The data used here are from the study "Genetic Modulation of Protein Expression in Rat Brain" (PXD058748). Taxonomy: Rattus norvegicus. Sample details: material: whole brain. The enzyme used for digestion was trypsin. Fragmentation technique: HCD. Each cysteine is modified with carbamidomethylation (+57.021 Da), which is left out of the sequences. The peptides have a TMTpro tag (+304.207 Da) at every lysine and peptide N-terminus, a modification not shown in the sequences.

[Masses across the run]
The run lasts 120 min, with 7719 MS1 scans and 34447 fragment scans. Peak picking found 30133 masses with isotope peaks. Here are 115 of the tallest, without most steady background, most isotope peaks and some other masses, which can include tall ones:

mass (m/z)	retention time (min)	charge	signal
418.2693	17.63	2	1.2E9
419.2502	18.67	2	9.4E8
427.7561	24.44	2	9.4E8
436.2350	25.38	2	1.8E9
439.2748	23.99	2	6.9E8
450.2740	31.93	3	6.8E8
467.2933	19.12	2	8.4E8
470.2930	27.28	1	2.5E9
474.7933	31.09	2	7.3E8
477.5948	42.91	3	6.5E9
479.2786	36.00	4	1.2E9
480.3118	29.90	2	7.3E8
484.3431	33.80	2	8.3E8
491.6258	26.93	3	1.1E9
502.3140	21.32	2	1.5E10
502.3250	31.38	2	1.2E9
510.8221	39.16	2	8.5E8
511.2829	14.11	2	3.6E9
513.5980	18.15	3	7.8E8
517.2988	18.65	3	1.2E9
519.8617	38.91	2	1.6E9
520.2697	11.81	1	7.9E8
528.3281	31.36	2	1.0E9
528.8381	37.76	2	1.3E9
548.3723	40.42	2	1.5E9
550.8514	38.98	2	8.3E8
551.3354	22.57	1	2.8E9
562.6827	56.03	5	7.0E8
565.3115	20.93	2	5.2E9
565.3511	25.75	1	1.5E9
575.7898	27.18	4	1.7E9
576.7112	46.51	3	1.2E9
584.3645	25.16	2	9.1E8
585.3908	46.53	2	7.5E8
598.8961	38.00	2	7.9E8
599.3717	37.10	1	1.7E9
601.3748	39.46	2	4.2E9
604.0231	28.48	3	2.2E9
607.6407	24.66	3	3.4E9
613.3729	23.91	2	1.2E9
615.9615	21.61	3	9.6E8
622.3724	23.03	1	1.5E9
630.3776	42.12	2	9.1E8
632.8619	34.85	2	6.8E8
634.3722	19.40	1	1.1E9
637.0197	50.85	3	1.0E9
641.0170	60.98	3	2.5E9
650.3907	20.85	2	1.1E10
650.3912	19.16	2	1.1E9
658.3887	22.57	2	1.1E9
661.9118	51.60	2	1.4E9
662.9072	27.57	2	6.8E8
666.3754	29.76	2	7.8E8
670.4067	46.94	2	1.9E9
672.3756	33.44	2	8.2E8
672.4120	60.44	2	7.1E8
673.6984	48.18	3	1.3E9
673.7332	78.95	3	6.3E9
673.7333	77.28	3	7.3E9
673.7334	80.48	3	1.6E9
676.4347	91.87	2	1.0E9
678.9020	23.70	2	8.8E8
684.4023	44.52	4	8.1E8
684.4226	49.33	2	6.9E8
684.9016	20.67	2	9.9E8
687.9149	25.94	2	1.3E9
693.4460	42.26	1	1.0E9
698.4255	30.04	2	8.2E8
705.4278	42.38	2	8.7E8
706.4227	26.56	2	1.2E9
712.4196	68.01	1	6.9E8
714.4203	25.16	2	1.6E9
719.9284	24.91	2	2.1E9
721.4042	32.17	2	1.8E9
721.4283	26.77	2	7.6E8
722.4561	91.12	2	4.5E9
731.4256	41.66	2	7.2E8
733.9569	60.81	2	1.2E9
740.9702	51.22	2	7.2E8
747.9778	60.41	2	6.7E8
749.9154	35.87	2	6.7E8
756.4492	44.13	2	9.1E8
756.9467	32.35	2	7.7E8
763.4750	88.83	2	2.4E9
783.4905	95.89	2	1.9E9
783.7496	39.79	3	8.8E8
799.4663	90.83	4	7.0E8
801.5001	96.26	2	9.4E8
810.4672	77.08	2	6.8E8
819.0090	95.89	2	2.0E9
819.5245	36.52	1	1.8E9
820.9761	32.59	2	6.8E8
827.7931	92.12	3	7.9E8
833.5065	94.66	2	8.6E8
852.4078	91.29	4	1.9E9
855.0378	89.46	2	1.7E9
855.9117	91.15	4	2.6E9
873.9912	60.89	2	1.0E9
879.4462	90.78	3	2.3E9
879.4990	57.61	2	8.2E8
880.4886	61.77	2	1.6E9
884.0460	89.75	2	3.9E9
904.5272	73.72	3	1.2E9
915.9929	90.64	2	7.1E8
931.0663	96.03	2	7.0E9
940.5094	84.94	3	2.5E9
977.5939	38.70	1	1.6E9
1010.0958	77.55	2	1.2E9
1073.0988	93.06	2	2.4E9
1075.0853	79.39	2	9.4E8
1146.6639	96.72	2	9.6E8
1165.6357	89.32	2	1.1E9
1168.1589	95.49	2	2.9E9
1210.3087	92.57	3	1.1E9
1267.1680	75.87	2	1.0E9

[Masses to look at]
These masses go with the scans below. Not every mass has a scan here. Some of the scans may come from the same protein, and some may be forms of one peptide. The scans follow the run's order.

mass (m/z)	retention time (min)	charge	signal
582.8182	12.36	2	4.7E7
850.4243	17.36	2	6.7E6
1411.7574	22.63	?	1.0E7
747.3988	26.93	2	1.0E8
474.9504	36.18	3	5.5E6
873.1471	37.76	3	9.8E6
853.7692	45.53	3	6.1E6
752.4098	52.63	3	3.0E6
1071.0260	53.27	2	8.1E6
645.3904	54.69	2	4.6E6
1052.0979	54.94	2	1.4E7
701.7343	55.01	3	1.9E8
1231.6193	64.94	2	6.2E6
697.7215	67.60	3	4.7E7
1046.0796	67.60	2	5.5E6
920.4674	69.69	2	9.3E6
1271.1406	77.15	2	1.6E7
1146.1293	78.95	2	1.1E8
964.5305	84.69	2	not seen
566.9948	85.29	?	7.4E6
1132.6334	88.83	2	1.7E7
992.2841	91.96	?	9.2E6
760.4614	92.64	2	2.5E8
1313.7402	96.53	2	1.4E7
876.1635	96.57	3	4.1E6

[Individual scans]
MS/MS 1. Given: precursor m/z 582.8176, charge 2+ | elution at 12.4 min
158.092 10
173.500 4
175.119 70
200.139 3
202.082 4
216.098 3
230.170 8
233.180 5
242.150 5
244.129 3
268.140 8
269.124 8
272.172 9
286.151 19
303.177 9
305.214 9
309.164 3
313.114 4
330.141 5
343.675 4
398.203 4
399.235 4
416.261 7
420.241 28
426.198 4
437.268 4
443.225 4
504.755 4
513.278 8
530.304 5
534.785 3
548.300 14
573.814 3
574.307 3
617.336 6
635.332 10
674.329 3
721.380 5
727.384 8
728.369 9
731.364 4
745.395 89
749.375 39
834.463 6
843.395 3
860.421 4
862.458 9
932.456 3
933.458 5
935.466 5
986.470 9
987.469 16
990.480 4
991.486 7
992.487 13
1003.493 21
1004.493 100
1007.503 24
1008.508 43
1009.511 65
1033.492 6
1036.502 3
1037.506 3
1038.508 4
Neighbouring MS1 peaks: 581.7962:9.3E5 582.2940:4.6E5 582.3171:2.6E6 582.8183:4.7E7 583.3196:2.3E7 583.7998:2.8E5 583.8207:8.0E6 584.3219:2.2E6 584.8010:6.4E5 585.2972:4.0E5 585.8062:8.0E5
Putative peptide: DQSNIQR, fairly confident; alternatively DQSNLQR, doubtful
The I/L forms fit the peaks equally well.
Labelled peaks, taking the likeliest candidate:
175.119 → y1
303.177 → y2
416.261 → y3
530.304 → y4
617.336 → y5
745.395 → y6
420.241 → b1
548.300 → b2
635.332 → b3
749.375 → b4
862.458 → b5
158.092 → y1-NH3
286.151 → y2-NH3
399.235 → y3-NH3
513.278 → y4-NH3
727.384 → y6-H2O
728.369 → y6-NH3
731.364 → b4-H2O
721.380 → a4
834.463 → a5
573.814 → precursor-H2O^2
574.307 → precursor-NH3^2
202.082 → internal SN
216.098 → internal QS
242.150 → internal IQ
330.141 → internal QSN
443.225 → internal QSNI
305.214 → intact tag

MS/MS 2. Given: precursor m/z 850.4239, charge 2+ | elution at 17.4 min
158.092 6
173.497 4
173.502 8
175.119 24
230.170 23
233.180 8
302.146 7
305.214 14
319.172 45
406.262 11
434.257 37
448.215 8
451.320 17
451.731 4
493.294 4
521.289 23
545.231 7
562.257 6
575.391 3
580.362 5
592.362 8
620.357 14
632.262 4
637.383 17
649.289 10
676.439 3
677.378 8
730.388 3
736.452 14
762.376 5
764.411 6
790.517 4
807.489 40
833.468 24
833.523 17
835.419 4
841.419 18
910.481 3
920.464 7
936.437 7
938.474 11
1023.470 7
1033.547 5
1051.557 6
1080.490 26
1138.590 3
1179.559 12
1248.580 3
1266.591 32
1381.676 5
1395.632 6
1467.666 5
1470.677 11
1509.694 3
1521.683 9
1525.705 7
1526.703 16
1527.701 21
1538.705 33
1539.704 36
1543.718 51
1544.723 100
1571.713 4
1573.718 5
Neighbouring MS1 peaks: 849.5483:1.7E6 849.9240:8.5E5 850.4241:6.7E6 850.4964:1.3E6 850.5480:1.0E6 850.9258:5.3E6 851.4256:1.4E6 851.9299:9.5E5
Putative peptide: ESVGSSSISNEGSR, confident
Labelled peaks:
175.119 → y1
319.172 → y3
448.215 → y4
562.257 → y5
649.289 → y6
762.376 → y7
936.437 → y9
1023.470 → y10
1080.490 → y11
1179.559 → y12
1266.591 → y13
434.257 → b1
521.289 → b2
620.357 → b3
677.378 → b4
764.411 → b5
938.474 → b7
1051.557 → b8
1138.590 → b9
1381.676 → b11
158.092 → y1-NH3
302.146 → y3-NH3
545.231 → y5-NH3
632.262 → y6-NH3
1248.580 → y13-H2O
920.464 → b7-H2O
1033.547 → b8-H2O
406.262 → a1
493.294 → a2
592.362 → a3
910.481 → a7
841.419 → precursor-H2O^2
305.214 → intact tag

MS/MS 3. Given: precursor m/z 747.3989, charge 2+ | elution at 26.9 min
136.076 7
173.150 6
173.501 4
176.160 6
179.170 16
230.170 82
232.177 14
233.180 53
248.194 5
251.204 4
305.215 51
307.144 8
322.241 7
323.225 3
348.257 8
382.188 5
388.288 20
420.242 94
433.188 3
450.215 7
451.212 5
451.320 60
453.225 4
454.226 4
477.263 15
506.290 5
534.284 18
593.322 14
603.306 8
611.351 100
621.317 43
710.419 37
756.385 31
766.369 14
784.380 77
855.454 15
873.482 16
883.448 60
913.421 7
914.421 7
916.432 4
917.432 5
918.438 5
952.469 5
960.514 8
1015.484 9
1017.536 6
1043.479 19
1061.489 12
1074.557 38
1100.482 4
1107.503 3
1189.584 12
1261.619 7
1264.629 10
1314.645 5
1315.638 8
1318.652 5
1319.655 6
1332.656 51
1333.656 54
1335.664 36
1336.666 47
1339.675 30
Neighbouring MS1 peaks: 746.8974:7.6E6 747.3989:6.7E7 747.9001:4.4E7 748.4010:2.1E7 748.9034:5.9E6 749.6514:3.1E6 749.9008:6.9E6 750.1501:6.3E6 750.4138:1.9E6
Putative peptide: DGGSYVCK, confident
Labelled peaks:
451.320 → y1
611.351 → y2
710.419 → y3
873.482 → y4
960.514 → y5
1017.536 → y6
1074.557 → y7
420.242 → b1
477.263 → b2
534.284 → b3
621.317 → b4
784.380 → b5
883.448 → b6
1043.479 → b7
603.306 → b4-H2O
766.369 → b5-H2O
506.290 → a3
593.322 → a4
756.385 → a5
855.454 → a6
1015.484 → a7
136.076 → imm(Y)
305.215 → intact tag

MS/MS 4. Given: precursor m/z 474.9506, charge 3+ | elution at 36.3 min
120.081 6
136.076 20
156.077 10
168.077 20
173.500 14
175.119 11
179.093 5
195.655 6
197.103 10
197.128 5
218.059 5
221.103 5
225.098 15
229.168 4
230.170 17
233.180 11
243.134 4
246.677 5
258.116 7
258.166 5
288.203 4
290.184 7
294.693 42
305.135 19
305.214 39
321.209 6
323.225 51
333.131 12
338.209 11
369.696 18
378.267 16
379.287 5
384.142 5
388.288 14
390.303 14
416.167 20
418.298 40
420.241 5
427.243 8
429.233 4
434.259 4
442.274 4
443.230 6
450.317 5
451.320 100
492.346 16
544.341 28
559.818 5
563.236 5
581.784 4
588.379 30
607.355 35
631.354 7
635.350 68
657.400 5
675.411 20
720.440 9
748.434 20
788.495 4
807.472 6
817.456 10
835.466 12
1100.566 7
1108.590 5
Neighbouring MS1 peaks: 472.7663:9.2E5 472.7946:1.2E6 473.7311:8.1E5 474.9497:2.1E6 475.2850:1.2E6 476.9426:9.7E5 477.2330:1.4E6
Putative peptide: LGCLSHK, confident
Labelled peaks:
451.320 → y1
588.379 → y2
294.693 → y2^2
675.411 → y3
338.209 → y3^2
788.495 → y4
418.298 → b1
635.350 → b3
748.434 → b4
835.466 → b5
657.400 → y3-H2O
817.456 → b5-H2O
390.303 → a1
607.355 → a3
720.440 → a4
807.472 → a5
197.103 → internal SH-CO
218.059 → internal GC
225.098 → internal SH
305.214 → intact tag

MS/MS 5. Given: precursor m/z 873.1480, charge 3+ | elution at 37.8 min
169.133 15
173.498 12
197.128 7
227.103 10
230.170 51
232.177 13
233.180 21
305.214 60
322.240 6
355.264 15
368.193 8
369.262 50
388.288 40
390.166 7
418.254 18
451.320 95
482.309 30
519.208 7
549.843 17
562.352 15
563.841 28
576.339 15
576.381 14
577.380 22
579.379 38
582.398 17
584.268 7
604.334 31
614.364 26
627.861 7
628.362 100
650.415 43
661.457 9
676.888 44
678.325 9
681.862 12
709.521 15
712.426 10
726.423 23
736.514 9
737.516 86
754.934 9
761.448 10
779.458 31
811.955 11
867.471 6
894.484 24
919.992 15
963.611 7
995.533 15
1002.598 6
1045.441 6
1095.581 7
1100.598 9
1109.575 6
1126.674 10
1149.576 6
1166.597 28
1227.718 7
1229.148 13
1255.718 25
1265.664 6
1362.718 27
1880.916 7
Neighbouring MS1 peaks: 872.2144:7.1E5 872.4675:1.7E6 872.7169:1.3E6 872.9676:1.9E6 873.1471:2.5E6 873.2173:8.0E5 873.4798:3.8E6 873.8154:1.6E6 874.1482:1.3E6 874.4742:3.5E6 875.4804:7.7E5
Putative peptide: KPEYEPVGNTDEAQK, confident
Labelled peaks:
451.320 → y1
579.379 → y2
650.415 → y3
779.458 → y4
894.484 → y5
995.533 → y6
1109.575 → y7
1166.597 → y8
1265.664 → y9
1362.718 → y10
681.862 → y10^2
1880.916 → y14
737.516 → b1
369.262 → b1^2
963.611 → b3
482.309 → b3^2
1126.674 → b4
563.841 → b4^2
1255.718 → b5
628.362 → b5^2
676.888 → b6^2
726.423 → b7^2
754.934 → b8^2
811.955 → b9^2
919.992 → b11^2
562.352 → y2-NH3
761.448 → y4-H2O
1149.576 → y8-NH3
709.521 → a1
1227.718 → a5
867.471 → precursor-NH3^3
169.133 → internal PV-CO
197.128 → internal PV
227.103 → internal PE
368.193 → internal PVGN
390.166 → internal PEY
519.208 → internal PEYE
584.268 → internal PVGNTD
305.214 → intact tag

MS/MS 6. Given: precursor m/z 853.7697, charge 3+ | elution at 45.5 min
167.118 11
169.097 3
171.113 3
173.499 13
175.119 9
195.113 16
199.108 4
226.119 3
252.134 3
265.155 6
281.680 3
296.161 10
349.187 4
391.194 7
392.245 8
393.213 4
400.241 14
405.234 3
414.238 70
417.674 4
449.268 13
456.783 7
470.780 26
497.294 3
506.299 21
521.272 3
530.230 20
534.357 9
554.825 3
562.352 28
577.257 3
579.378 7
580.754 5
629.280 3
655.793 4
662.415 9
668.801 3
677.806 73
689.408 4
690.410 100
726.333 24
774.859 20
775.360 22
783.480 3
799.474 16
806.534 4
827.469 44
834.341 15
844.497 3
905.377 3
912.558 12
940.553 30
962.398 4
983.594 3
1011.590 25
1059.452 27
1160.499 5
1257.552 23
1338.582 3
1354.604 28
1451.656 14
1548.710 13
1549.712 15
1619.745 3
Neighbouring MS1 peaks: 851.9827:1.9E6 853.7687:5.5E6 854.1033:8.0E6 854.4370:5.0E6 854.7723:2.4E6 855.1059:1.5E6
Putative peptide: SGLQHLAPPPPTPGAPCGESER, confident
Labelled peaks:
175.119 → y1
391.194 → y3
577.257 → y5
834.341 → y7
417.674 → y7^2
905.377 → y8
962.398 → y9
1059.452 → y10
530.230 → y10^2
1160.499 → y11
580.754 → y11^2
1257.552 → y12
629.280 → y12^2
1354.604 → y13
677.806 → y13^2
1451.656 → y14
726.333 → y14^2
1548.710 → y15
774.859 → y15^2
1619.745 → y16
392.245 → b1
449.268 → b2
562.352 → b3
690.410 → b4
827.469 → b5
414.238 → b5^2
940.553 → b6
470.780 → b6^2
1011.590 → b7
506.299 → b7^2
554.825 → b8^2
668.801 → y13-H2O^2
405.234 → b5-H2O^2
497.294 → b7-H2O^2
534.357 → a3
662.415 → a4
799.474 → a5
912.558 → a6
983.594 → a7
167.118 → internal PP-CO
169.097 → internal AP
171.113 → internal GL
195.113 → internal PP
199.108 → internal PT
226.119 → internal PGA
296.161 → internal PPT
393.213 → internal PPPT
521.272 → internal PPTPGA
775.360 → y15^2 13C
1549.712 → y15 13C

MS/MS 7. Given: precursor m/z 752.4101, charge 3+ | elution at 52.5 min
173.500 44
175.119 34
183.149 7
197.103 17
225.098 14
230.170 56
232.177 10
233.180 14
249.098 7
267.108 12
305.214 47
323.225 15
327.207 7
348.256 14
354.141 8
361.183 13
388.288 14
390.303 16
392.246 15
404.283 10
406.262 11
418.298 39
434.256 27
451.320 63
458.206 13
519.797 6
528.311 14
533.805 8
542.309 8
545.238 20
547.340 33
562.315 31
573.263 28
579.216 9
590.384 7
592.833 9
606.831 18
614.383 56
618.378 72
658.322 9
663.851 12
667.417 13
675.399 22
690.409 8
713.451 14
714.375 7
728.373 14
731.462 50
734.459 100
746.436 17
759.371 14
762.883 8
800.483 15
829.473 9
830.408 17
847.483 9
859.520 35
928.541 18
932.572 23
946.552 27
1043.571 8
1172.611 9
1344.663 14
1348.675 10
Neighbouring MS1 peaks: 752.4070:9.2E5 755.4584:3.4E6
Putative peptide: IEALQSHENESVYK, confident
Labelled peaks:
451.320 → y1
614.383 → y2
713.451 → y3
800.483 → y4
1043.571 → y6
1172.611 → y7
762.883 → y10^2
418.298 → b1
547.340 → b2
618.378 → b3
731.462 → b4
859.520 → b5
946.552 → b6
542.309 → b7^2
606.831 → b8^2
663.851 → b9^2
728.373 → b10^2
928.541 → b6-H2O
390.303 → a1
590.384 → a3
354.141 → internal SHE
305.214 → intact tag

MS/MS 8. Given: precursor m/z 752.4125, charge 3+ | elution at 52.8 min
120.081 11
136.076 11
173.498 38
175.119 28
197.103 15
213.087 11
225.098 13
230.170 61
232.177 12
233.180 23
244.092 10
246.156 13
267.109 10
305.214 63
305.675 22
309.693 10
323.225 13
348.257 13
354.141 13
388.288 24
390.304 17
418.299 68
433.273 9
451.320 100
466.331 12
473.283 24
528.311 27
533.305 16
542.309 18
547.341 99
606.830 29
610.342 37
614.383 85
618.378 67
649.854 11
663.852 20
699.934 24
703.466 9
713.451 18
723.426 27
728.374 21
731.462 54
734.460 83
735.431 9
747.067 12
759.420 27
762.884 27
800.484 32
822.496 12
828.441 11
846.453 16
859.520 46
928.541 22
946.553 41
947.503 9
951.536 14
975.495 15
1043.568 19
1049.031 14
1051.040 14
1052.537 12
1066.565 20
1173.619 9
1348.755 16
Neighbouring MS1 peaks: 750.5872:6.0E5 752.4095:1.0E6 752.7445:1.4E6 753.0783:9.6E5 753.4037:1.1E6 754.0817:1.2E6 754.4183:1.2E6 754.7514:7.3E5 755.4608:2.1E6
The same precursor as scan 7 and at about the same time. Shared peaks include scan 7's b9^2, b10^2, y1, y2, y3, y4, y6 and y10^2.
Putative peptide: IEALQSHENESVYK, confident
Labelled peaks:
451.320 → y1
614.383 → y2
713.451 → y3
800.484 → y4
1043.568 → y6
762.884 → y10^2
418.299 → b1
547.341 → b2
618.378 → b3
731.462 → b4
859.520 → b5
946.553 → b6
542.309 → b7^2
606.830 → b8^2
663.852 → b9^2
728.374 → b10^2
928.541 → b6-H2O
533.305 → b7-H2O^2
390.304 → a1
703.466 → a4
197.103 → internal SH-CO
225.098 → internal SH
244.092 → internal EN
267.109 → internal HE
354.141 → internal SHE
136.076 → imm(Y)
305.214 → intact tag
Probably co-isolated: IEPDSESQDEVIHNIAR, charge 3, m/z 752.72; its peaks: y1 175.119, y2 246.156, y4 473.283, y5 610.342, y6 723.426, b4 759.420, y7 822.496, b5 846.453, y8 951.536, b6 975.495, y9 1066.565

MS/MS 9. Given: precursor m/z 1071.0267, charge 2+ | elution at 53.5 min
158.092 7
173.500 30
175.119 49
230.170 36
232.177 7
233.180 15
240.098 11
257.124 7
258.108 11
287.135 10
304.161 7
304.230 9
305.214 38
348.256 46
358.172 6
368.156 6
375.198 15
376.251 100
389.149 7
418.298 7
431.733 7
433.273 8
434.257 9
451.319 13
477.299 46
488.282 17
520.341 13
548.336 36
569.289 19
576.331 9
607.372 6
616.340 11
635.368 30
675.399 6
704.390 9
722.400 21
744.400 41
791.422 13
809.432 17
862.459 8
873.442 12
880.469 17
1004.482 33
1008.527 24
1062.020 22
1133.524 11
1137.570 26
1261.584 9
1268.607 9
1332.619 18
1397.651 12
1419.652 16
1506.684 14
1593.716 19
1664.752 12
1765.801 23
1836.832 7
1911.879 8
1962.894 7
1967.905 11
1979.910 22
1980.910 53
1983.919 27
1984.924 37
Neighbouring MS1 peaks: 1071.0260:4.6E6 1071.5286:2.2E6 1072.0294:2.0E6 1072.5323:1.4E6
Putative peptide: ATASSSAQEMEQQLAER, confident
Labelled peaks:
175.119 → y1
304.161 → y2
375.198 → y3
488.282 → y4
616.340 → y5
744.400 → y6
873.442 → y7
1004.482 → y8
1133.524 → y9
1261.584 → y10
1332.619 → y11
1419.652 → y12
1506.684 → y13
1593.716 → y14
1664.752 → y15
1765.801 → y16
376.251 → b1
477.299 → b2
548.336 → b3
635.368 → b4
722.400 → b5
809.432 → b6
880.469 → b7
1008.527 → b8
1137.570 → b9
1268.607 → b10
1397.651 → b11
158.092 → y1-NH3
287.135 → y2-NH3
358.172 → y3-NH3
704.390 → b5-H2O
791.422 → b6-H2O
862.459 → b7-H2O
348.256 → a1
520.341 → a3
607.372 → a4
1062.020 → precursor-H2O^2
240.098 → internal QE-H2O
257.124 → internal QQ
258.108 → internal QE
389.149 → internal QEM
305.214 → intact tag

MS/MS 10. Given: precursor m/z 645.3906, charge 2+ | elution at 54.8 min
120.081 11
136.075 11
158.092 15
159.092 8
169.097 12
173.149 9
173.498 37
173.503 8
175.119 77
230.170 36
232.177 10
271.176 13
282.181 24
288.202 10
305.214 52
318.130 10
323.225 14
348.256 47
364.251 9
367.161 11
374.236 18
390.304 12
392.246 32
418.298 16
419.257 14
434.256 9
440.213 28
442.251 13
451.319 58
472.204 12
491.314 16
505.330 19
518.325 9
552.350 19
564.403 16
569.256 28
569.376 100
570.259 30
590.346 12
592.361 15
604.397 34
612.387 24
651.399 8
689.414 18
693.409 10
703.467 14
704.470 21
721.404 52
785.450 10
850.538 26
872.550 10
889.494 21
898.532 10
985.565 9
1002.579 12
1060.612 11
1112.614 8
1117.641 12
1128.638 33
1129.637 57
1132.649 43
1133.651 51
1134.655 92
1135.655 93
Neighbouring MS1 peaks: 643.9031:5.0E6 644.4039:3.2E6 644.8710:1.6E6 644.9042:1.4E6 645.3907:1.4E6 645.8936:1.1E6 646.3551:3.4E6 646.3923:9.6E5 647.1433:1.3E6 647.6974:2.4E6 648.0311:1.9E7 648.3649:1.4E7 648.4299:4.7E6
Putative peptide: SISEPALLR, confident
Labelled peaks:
175.119 → y1
288.202 → y2
569.376 → y5
785.450 → y7
898.532 → y8
392.246 → b1
505.330 → b2
592.361 → b3
721.404 → b4
889.494 → b6
1002.579 → b7
158.092 → y1-NH3
271.176 → y2-NH3
552.350 → y5-NH3
364.251 → a1
693.409 → a4
282.181 → internal PAL
305.214 → intact tag

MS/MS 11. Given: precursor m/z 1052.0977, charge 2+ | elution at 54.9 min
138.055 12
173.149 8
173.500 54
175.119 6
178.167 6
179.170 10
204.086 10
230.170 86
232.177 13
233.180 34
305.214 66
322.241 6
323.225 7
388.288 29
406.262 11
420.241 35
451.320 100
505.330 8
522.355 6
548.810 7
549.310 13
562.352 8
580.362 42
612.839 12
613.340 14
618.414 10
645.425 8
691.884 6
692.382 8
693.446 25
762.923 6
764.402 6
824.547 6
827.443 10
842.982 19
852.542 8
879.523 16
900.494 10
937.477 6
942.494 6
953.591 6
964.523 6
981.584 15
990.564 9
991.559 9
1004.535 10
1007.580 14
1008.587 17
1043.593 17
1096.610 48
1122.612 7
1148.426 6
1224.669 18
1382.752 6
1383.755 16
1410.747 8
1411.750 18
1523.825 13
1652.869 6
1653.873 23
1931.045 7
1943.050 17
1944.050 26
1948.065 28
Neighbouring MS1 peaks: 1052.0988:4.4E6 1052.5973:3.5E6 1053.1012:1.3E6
Putative peptide: DKEDQWLEK, confident
Labelled peaks:
451.320 → y1
580.362 → y2
693.446 → y3
879.523 → y4
1007.580 → y5
1122.612 → y6
420.241 → b1
852.542 → b2
981.584 → b3
1096.610 → b4
548.810 → b4^2
1224.669 → b5
612.839 → b5^2
1410.747 → b6
1523.825 → b7
1652.869 → b8
562.352 → y2-H2O
990.564 → y5-NH3
824.547 → a2
953.591 → a3
1382.752 → a6
1043.593 → precursor-NH3^2
305.214 → intact tag
613.340 → b5^2 13C
991.559 → y5-NH3 13C
1008.587 → y5 13C

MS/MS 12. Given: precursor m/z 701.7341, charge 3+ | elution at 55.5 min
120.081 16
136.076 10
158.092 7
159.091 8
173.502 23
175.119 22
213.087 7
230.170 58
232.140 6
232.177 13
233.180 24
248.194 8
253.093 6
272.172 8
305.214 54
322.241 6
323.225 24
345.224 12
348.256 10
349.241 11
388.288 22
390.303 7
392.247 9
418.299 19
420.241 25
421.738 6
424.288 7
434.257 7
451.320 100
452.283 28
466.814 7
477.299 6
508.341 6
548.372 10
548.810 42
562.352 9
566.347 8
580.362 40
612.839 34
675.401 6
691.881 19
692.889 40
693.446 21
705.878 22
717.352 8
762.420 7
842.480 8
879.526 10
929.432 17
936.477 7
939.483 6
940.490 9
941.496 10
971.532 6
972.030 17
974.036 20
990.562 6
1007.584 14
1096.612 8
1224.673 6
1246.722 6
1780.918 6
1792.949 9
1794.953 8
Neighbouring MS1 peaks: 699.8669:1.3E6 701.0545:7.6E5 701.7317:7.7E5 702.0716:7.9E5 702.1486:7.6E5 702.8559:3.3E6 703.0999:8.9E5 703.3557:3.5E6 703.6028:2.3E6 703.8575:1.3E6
The same neutral mass as scan 11, in a different charge state. Recurring here: that scan's b4^2, b5, b5^2, y1, y2, y3, y4 and y5.
Putative peptide: DKEDQWLEK, confident
Labelled peaks:
451.320 → y1
580.362 → y2
693.446 → y3
879.526 → y4
1007.584 → y5
842.480 → y8^2
420.241 → b1
1096.612 → b4
548.810 → b4^2
1224.673 → b5
612.839 → b5^2
705.878 → b6^2
762.420 → b7^2
562.352 → y2-H2O
990.562 → y5-NH3
392.247 → a1
159.091 → imm(W)
305.214 → intact tag

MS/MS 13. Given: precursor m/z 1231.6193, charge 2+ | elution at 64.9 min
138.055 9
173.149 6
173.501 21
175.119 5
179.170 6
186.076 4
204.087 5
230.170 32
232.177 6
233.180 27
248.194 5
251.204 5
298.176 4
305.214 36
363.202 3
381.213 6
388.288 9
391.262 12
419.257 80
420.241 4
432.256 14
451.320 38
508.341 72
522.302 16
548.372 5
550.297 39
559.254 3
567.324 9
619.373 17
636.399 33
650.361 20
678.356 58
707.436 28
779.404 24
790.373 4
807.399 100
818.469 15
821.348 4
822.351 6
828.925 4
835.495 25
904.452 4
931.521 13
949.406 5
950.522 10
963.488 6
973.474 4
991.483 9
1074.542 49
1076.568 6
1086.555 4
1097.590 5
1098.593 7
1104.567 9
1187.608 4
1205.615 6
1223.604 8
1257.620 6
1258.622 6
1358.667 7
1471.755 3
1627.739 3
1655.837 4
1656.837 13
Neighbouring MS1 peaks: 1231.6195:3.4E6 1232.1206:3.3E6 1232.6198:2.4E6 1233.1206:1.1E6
Putative peptide: NMQEPSLTCFDQAQGK, confident
Labelled peaks:
451.320 → y1
508.341 → y2
636.399 → y3
707.436 → y4
835.495 → y5
950.522 → y6
1097.590 → y7
1257.620 → y8
1358.667 → y9
1471.755 → y10
1655.837 → y12
419.257 → b1
550.297 → b2
678.356 → b3
807.399 → b4
904.452 → b5
991.483 → b6
1104.567 → b7
1205.615 → b8
1627.739 → b11
619.373 → y3-NH3
818.469 → y5-NH3
790.373 → b4-NH3
973.474 → b6-H2O
1086.555 → b7-H2O
1187.608 → b8-H2O
391.262 → a1
522.302 → a2
650.361 → a3
779.404 → a4
963.488 → a6
1076.568 → a7
298.176 → internal PSL
559.254 → internal PSLTC
305.214 → intact tag
1098.593 → y7 13C
1258.622 → y8 13C

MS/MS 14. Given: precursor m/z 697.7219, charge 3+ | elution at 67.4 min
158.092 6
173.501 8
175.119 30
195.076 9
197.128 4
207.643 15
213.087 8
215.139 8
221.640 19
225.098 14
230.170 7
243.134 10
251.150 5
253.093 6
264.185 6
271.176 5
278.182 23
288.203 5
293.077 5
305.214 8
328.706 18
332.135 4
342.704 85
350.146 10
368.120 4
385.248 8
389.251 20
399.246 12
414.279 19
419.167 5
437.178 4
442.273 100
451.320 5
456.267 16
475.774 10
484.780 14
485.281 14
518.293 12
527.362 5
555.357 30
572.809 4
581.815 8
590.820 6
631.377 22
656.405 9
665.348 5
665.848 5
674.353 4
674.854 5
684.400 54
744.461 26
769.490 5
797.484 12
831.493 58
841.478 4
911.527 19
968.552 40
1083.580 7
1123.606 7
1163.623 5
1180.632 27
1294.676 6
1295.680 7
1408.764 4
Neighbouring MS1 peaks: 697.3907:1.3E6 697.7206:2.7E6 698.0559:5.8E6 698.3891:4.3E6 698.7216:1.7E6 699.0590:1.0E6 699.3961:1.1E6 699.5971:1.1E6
Putative peptide: HLEINPDHSIIETLR, confident
Labelled peaks:
175.119 → y1
288.203 → y2
389.251 → y3
518.293 → y4
631.377 → y5
744.461 → y6
831.493 → y7
968.552 → y8
484.780 → y8^2
1083.580 → y9
1180.632 → y10
590.820 → y10^2
1294.676 → y11
442.273 → b1
221.640 → b1^2
555.357 → b2
278.182 → b2^2
684.400 → b3
342.704 → b3^2
797.484 → b4
399.246 → b4^2
911.527 → b5
456.267 → b5^2
1123.606 → b7
674.353 → b9^2
158.092 → y1-NH3
271.176 → y2-NH3
475.774 → y8-H2O^2
581.815 → y10-H2O^2
665.348 → b9-H2O^2
414.279 → a1
527.362 → a2
656.405 → a3
769.490 → a4
197.128 → internal TL-H2O
213.087 → internal PD
215.139 → internal TL
225.098 → internal HS
243.134 → internal LE
253.093 → internal DH
350.146 → internal PDH
437.178 → internal PDHS
305.214 → intact tag
485.281 → y8^2 13C
665.848 → b9-H2O^2 13C
674.854 → b9^2 13C
1295.680 → y11 13C

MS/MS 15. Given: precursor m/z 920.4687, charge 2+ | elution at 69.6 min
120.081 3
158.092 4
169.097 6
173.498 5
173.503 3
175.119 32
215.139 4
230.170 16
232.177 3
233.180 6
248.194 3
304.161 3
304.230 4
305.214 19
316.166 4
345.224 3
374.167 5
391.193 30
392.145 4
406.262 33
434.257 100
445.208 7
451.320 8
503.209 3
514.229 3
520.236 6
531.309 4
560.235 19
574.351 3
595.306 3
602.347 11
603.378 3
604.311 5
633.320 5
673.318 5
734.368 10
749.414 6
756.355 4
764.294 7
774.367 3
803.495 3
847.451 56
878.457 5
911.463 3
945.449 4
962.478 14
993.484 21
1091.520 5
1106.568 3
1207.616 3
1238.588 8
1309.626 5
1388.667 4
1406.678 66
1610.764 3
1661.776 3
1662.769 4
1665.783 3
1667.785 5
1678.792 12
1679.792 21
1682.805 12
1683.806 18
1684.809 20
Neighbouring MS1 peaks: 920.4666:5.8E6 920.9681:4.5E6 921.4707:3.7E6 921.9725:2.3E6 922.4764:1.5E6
Putative peptide: EPAFEDITLESER, confident
Labelled peaks:
175.119 → y1
304.161 → y2
391.193 → y3
520.236 → y4
633.320 → y5
734.368 → y6
847.451 → y7
962.478 → y8
1091.520 → y9
1238.588 → y10
1309.626 → y11
1406.678 → y12
434.257 → b1
531.309 → b2
602.347 → b3
749.414 → b4
878.457 → b5
993.484 → b6
1106.568 → b7
1207.616 → b8
158.092 → y1-NH3
374.167 → y3-NH3
503.209 → y4-NH3
945.449 → y8-NH3
1388.667 → y12-H2O
406.262 → a1
574.351 → a3
911.463 → precursor-H2O^2
169.097 → internal PA
215.139 → internal IT
316.166 → internal PAF
392.145 → internal FED
445.208 → internal PAFE
560.235 → internal PAFED
673.318 → internal PAFEDI
120.081 → imm(F)
305.214 → intact tag

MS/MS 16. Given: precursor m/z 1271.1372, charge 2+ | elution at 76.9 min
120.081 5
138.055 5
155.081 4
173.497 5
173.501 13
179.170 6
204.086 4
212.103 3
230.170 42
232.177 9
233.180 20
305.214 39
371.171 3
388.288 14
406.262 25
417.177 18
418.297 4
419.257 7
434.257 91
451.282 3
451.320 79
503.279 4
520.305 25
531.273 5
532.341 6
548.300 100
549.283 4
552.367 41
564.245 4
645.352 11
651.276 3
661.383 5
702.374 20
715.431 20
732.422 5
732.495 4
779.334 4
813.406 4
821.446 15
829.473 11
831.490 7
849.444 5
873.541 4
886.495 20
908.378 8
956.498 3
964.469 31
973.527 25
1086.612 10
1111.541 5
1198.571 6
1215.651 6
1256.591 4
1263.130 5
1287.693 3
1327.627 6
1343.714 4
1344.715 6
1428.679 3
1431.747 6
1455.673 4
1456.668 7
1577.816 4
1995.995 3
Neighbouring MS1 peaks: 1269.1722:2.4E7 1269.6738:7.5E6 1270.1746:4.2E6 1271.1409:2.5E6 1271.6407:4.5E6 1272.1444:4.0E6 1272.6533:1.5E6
Putative peptide: ENPGFDFSGAEISGNYTK, confident
Labelled peaks:
451.320 → y1
552.367 → y2
715.431 → y3
829.473 → y4
886.495 → y5
973.527 → y6
1086.612 → y7
1215.651 → y8
1343.714 → y10
1577.816 → y12
434.257 → b1
548.300 → b2
645.352 → b3
702.374 → b4
849.444 → b5
964.469 → b6
1111.541 → b7
1198.571 → b8
1455.673 → b11
956.498 → y6-NH3
531.273 → b2-NH3
406.262 → a1
520.305 → a2
821.446 → a5
155.081 → internal PG
212.103 → internal NP
417.177 → internal PGFD
564.245 → internal PGFDF
651.276 → internal PGFDFS
120.081 → imm(F)
305.214 → intact tag
1344.715 → y10 13C
1456.668 → b11 13C

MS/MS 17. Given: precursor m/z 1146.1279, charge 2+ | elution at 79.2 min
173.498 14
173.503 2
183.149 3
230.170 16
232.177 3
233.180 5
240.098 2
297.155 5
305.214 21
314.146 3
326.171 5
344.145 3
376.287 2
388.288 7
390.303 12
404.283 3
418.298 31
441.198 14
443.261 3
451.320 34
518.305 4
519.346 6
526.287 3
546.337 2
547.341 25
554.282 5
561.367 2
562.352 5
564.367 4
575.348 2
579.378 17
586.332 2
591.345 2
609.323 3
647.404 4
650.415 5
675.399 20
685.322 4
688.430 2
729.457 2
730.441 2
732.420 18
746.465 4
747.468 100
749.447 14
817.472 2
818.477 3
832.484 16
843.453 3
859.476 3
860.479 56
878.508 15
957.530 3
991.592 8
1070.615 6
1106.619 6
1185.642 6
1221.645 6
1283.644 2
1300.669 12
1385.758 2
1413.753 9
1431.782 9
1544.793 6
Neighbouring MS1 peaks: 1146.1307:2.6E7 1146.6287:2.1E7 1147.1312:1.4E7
Putative peptide: LEQGQPIDDLMPAQK, confident
Labelled peaks:
451.320 → y1
579.378 → y2
650.415 → y3
747.468 → y4
878.508 → y5
991.592 → y6
1106.619 → y7
1221.645 → y8
1431.782 → y10
418.298 → b1
547.341 → b2
675.399 → b3
732.420 → b4
860.479 → b5
957.530 → b6
1070.615 → b7
1185.642 → b8
1300.669 → b9
1413.753 → b10
1544.793 → b11
561.367 → y2-H2O
562.352 → y2-NH3
729.457 → y4-H2O
730.441 → y4-NH3
843.453 → b5-NH3
1283.644 → b9-NH3
390.303 → a1
519.346 → a2
647.404 → a3
832.484 → a5
1385.758 → a10
297.155 → internal PAQ
314.146 → internal QGQ
326.171 → internal PID
344.145 → internal IDD
441.198 → internal PIDD
554.282 → internal PIDDL
685.322 → internal PIDDLM
305.214 → intact tag

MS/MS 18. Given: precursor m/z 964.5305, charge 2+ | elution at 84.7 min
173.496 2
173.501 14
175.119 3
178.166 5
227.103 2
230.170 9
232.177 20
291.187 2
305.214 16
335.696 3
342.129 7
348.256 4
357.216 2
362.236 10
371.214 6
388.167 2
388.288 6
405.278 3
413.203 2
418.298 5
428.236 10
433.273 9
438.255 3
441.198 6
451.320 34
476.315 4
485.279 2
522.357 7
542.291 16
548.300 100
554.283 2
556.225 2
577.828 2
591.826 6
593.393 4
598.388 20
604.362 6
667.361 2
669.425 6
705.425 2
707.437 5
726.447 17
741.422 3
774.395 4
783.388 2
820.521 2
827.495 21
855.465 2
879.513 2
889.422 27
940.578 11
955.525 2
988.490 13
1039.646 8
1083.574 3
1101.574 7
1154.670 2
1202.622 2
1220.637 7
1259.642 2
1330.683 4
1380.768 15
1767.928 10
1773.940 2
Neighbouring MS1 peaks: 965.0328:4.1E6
Putative peptide: GADPEDVITGAFK, confident
Labelled peaks:
451.320 → y1
598.388 → y2
669.425 → y3
726.447 → y4
827.495 → y5
940.578 → y6
1039.646 → y7
1154.670 → y8
1380.768 → y10
362.236 → b1
433.273 → b2
548.300 → b3
774.395 → b5
889.422 → b6
988.490 → b7
1101.574 → b8
1202.622 → b9
1259.642 → b10
1330.683 → b11
405.278 → a2
955.525 → precursor-H2O^2
227.103 → internal PE
342.129 → internal DPE
441.198 → internal PEDV
554.283 → internal PEDVI
305.214 → intact tag

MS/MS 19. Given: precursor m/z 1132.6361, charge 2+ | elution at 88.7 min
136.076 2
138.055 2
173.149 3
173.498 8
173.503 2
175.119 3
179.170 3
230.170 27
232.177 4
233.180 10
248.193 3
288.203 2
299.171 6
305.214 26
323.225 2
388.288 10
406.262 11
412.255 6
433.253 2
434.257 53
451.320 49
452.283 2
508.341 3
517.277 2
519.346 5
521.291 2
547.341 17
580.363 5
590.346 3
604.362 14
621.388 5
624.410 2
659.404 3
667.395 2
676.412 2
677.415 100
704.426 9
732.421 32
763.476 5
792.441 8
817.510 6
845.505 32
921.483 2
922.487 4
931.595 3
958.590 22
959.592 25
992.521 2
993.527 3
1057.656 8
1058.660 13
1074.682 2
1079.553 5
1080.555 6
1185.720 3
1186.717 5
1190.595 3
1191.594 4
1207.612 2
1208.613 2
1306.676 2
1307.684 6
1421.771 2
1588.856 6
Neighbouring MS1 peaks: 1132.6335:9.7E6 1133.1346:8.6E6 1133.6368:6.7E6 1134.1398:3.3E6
Putative peptide: EIGQLIVQSAEDPEK, confident
Labelled peaks:
451.320 → y1
580.363 → y2
677.415 → y3
792.441 → y4
921.483 → y5
992.521 → y6
1079.553 → y7
1207.612 → y8
1306.676 → y9
434.257 → b1
547.341 → b2
604.362 → b3
732.421 → b4
845.505 → b5
958.590 → b6
1057.656 → b7
1185.720 → b8
659.404 → y3-H2O
1190.595 → y8-NH3
406.262 → a1
519.346 → a2
704.426 → a4
817.510 → a5
299.171 → internal IGQ
412.255 → internal IGQL
305.214 → intact tag
959.592 → b6 13C
1191.594 → y8-NH3 13C
1208.613 → y8 13C

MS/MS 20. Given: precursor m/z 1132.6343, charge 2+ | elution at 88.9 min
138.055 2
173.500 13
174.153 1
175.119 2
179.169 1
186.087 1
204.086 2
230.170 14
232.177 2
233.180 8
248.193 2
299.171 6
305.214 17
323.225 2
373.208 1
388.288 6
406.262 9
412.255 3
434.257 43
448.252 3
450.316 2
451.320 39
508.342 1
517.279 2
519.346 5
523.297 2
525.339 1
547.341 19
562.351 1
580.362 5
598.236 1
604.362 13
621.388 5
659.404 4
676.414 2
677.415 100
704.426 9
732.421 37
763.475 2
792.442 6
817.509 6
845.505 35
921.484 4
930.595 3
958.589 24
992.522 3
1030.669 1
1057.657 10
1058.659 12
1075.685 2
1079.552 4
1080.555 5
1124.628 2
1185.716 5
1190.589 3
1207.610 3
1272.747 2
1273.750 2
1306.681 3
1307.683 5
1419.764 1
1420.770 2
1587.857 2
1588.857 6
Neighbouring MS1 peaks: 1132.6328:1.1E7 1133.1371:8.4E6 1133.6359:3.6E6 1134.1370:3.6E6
Same precursor as scan 19 and at about the same time. Recurring here: scan 19's y2, y3, y4, y5, y6, y7, y8 and y9.
Putative peptide: EIGQLIVQSAEDPEK, confident
Labelled peaks:
451.320 → y1
580.362 → y2
677.415 → y3
792.442 → y4
921.484 → y5
992.522 → y6
1079.552 → y7
1207.610 → y8
1306.681 → y9
1419.764 → y10
434.257 → b1
547.341 → b2
604.362 → b3
732.421 → b4
845.505 → b5
958.589 → b6
1057.657 → b7
1185.716 → b8
1272.747 → b9
1587.857 → b12
562.351 → y2-H2O
659.404 → y3-H2O
1190.589 → y8-NH3
406.262 → a1
519.346 → a2
704.426 → a4
817.509 → a5
930.595 → a6
186.087 → internal GQ
299.171 → internal IGQ
412.255 → internal IGQL
305.214 → intact tag
1058.659 → b7 13C
1080.555 → y7 13C
1273.750 → b9 13C
1307.683 → y9 13C
1420.770 → y10 13C

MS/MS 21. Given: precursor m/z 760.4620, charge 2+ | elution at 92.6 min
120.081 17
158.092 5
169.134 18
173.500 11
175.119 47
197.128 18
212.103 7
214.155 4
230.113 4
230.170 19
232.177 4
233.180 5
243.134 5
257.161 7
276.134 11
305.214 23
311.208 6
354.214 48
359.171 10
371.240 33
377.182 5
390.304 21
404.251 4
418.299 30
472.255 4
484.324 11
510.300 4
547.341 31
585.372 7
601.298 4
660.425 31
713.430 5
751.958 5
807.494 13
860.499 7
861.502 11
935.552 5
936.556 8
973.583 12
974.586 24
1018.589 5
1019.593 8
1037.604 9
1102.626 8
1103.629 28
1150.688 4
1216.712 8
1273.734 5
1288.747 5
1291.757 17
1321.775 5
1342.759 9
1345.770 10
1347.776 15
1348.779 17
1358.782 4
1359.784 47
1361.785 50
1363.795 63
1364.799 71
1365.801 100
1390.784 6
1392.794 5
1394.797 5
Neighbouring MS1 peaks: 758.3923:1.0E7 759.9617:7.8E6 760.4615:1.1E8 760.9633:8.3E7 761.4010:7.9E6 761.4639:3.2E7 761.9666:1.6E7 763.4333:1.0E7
Putative peptide: IEIFQTLPVR, confident
Labelled peaks:
175.119 → y1
371.240 → y3
484.324 → y4
585.372 → y5
713.430 → y6
860.499 → y7
973.583 → y8
1102.626 → y9
418.299 → b1
547.341 → b2
660.425 → b3
807.494 → b4
935.552 → b5
158.092 → y1-NH3
257.161 → y2-NH3
354.214 → y3-NH3
1018.589 → b6-H2O
390.304 → a1
359.171 → internal FQT-H2O
377.182 → internal FQT
120.081 → imm(F)
305.214 → intact tag

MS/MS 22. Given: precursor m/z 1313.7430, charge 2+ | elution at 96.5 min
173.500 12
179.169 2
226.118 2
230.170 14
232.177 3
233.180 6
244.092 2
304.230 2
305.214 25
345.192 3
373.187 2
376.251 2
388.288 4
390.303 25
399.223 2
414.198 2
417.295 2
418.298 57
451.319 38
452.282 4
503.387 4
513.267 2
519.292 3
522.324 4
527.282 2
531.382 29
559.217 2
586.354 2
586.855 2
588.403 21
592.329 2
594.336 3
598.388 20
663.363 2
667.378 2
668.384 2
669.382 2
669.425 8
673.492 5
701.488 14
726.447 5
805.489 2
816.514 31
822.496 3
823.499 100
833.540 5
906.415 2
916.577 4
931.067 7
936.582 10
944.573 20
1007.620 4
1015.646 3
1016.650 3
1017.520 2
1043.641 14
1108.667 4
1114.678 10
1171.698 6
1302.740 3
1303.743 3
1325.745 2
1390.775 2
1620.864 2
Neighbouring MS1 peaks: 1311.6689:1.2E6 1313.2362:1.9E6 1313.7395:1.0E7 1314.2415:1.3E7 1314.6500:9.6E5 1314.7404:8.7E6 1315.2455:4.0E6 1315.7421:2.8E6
Putative peptide: IIGLDQVAGMSETALPGAFK, confident
Labelled peaks:
451.319 → y1
598.388 → y2
669.425 → y3
726.447 → y4
823.499 → y5
936.582 → y6
1007.620 → y7
1108.667 → y8
418.298 → b1
531.382 → b2
588.403 → b3
701.488 → b4
816.514 → b5
944.573 → b6
1043.641 → b7
1114.678 → b8
1171.698 → b9
1302.740 → b10
390.303 → a1
503.387 → a2
673.492 → a4
916.577 → a6
1015.646 → a7
226.118 → internal PGA
244.092 → internal DQ
373.187 → internal PGAF
399.223 → internal IGLD
414.198 → internal GLDQ
305.214 → intact tag
1016.650 → a7 13C
1303.743 → b10 13C

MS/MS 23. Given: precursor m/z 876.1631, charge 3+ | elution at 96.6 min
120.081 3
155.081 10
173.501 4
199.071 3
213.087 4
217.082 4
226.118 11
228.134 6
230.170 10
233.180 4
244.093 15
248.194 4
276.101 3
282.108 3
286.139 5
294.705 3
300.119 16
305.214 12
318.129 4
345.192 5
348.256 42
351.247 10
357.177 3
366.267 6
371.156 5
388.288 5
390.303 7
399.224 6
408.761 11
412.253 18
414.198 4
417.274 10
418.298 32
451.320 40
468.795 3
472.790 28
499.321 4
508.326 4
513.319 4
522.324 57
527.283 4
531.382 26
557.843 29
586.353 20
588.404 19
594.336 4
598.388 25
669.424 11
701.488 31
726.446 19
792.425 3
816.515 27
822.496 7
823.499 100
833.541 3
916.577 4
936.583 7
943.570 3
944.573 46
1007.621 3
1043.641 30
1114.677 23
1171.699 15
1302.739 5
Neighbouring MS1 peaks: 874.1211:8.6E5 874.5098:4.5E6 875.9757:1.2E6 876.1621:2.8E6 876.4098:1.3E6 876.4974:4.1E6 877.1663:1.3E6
Same neutral mass as scan 22, in a different charge state and at about the same time. The peaks in common include scan 22's b10, y1, y2, y3, y4, y5, y6 and y7.
Putative peptide: IIGLDQVAGMSETALPGAFK, confident
Labelled peaks:
451.320 → y1
598.388 → y2
669.424 → y3
726.446 → y4
823.499 → y5
412.253 → y5^2
936.583 → y6
468.795 → y6^2
1007.621 → y7
792.425 → y13^2
418.298 → b1
531.382 → b2
588.404 → b3
701.488 → b4
816.515 → b5
944.573 → b6
1043.641 → b7
1114.677 → b8
1171.699 → b9
1302.739 → b10
390.303 → a1
916.577 → a6
155.081 → internal PG
199.071 → internal SE-H2O
217.082 → internal SE
226.118 → internal PGA
228.134 → internal QV
244.093 → internal DQ
276.101 → internal GMS
286.139 → internal GLD
300.119 → internal SET-H2O
318.129 → internal SET
357.177 → internal LDQ
399.224 → internal IGLD
414.198 → internal GLDQ
120.081 → imm(F)
305.214 → intact tag

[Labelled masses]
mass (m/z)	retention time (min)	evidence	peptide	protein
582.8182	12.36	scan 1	DQSNIQR	A1m
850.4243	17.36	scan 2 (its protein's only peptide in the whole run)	ESVGSSSISNEGSR	Otud7b (rests on one peptide)
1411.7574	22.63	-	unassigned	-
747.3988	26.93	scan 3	DGGSYVCK	Ncam2
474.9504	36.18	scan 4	LGCLSHK	Rgs8
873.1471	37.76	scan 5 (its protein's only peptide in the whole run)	KPEYEPVGNTDEAQK	Arfgap3 (rests on one peptide)
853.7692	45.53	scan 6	SGLQHLAPPPPTPGAPCGESER	Dgkz
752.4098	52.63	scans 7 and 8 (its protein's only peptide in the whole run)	IEALQSHENESVYK	Kpna2 (rests on one peptide)
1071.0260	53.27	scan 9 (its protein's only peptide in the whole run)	ATASSSAQEMEQQLAER	Cops7b (rests on one peptide)
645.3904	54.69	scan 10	SISEPALLR	Fhip1b
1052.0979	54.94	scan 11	DKEDQWLEK	Ncam2
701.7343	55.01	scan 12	DKEDQWLEK	Ncam2
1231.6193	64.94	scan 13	NMQEPSLTCFDQAQGK	Rgs8
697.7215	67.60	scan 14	HLEINPDHSIIETLR	Hsp90aa1
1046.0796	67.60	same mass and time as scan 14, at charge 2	HLEINPDHSIIETLR	Hsp90aa1
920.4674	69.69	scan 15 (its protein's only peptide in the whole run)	EPAFEDITLESER	Prpf40a (rests on one peptide)
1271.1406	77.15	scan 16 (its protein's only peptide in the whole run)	ENPGFDFSGAEISGNYTK	Nudcd2 (rests on one peptide)
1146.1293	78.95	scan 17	LEQGQPIDDLMPAQK	Ckb
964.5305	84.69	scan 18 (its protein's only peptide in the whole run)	GADPEDVITGAFK	Myl11 (rests on one peptide)
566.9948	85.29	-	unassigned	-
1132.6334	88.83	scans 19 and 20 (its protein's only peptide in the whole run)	EIGQLIVQSAEDPEK	Dennd10 (rests on one peptide)
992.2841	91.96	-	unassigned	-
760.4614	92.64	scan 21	IEIFQTLPVR	Ncam2
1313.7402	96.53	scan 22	IIGLDQVAGMSETALPGAFK	Myh9
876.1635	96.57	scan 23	IIGLDQVAGMSETALPGAFK	Myh9

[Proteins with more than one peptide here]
- Scans 3, 11, 12 and 21: 3 peptides of Neural cell adhesion molecule 2 (Ncam2, Q6RKB3). These scans cover residues 275-282, 583-592 and 634-642 of its 837 residues.
- Scans 4 and 13: 2 peptides of Regulator of G-protein signaling 8 (Rgs8, P49804). These scans cover residues 17-23 and 134-149 of its 180 residues.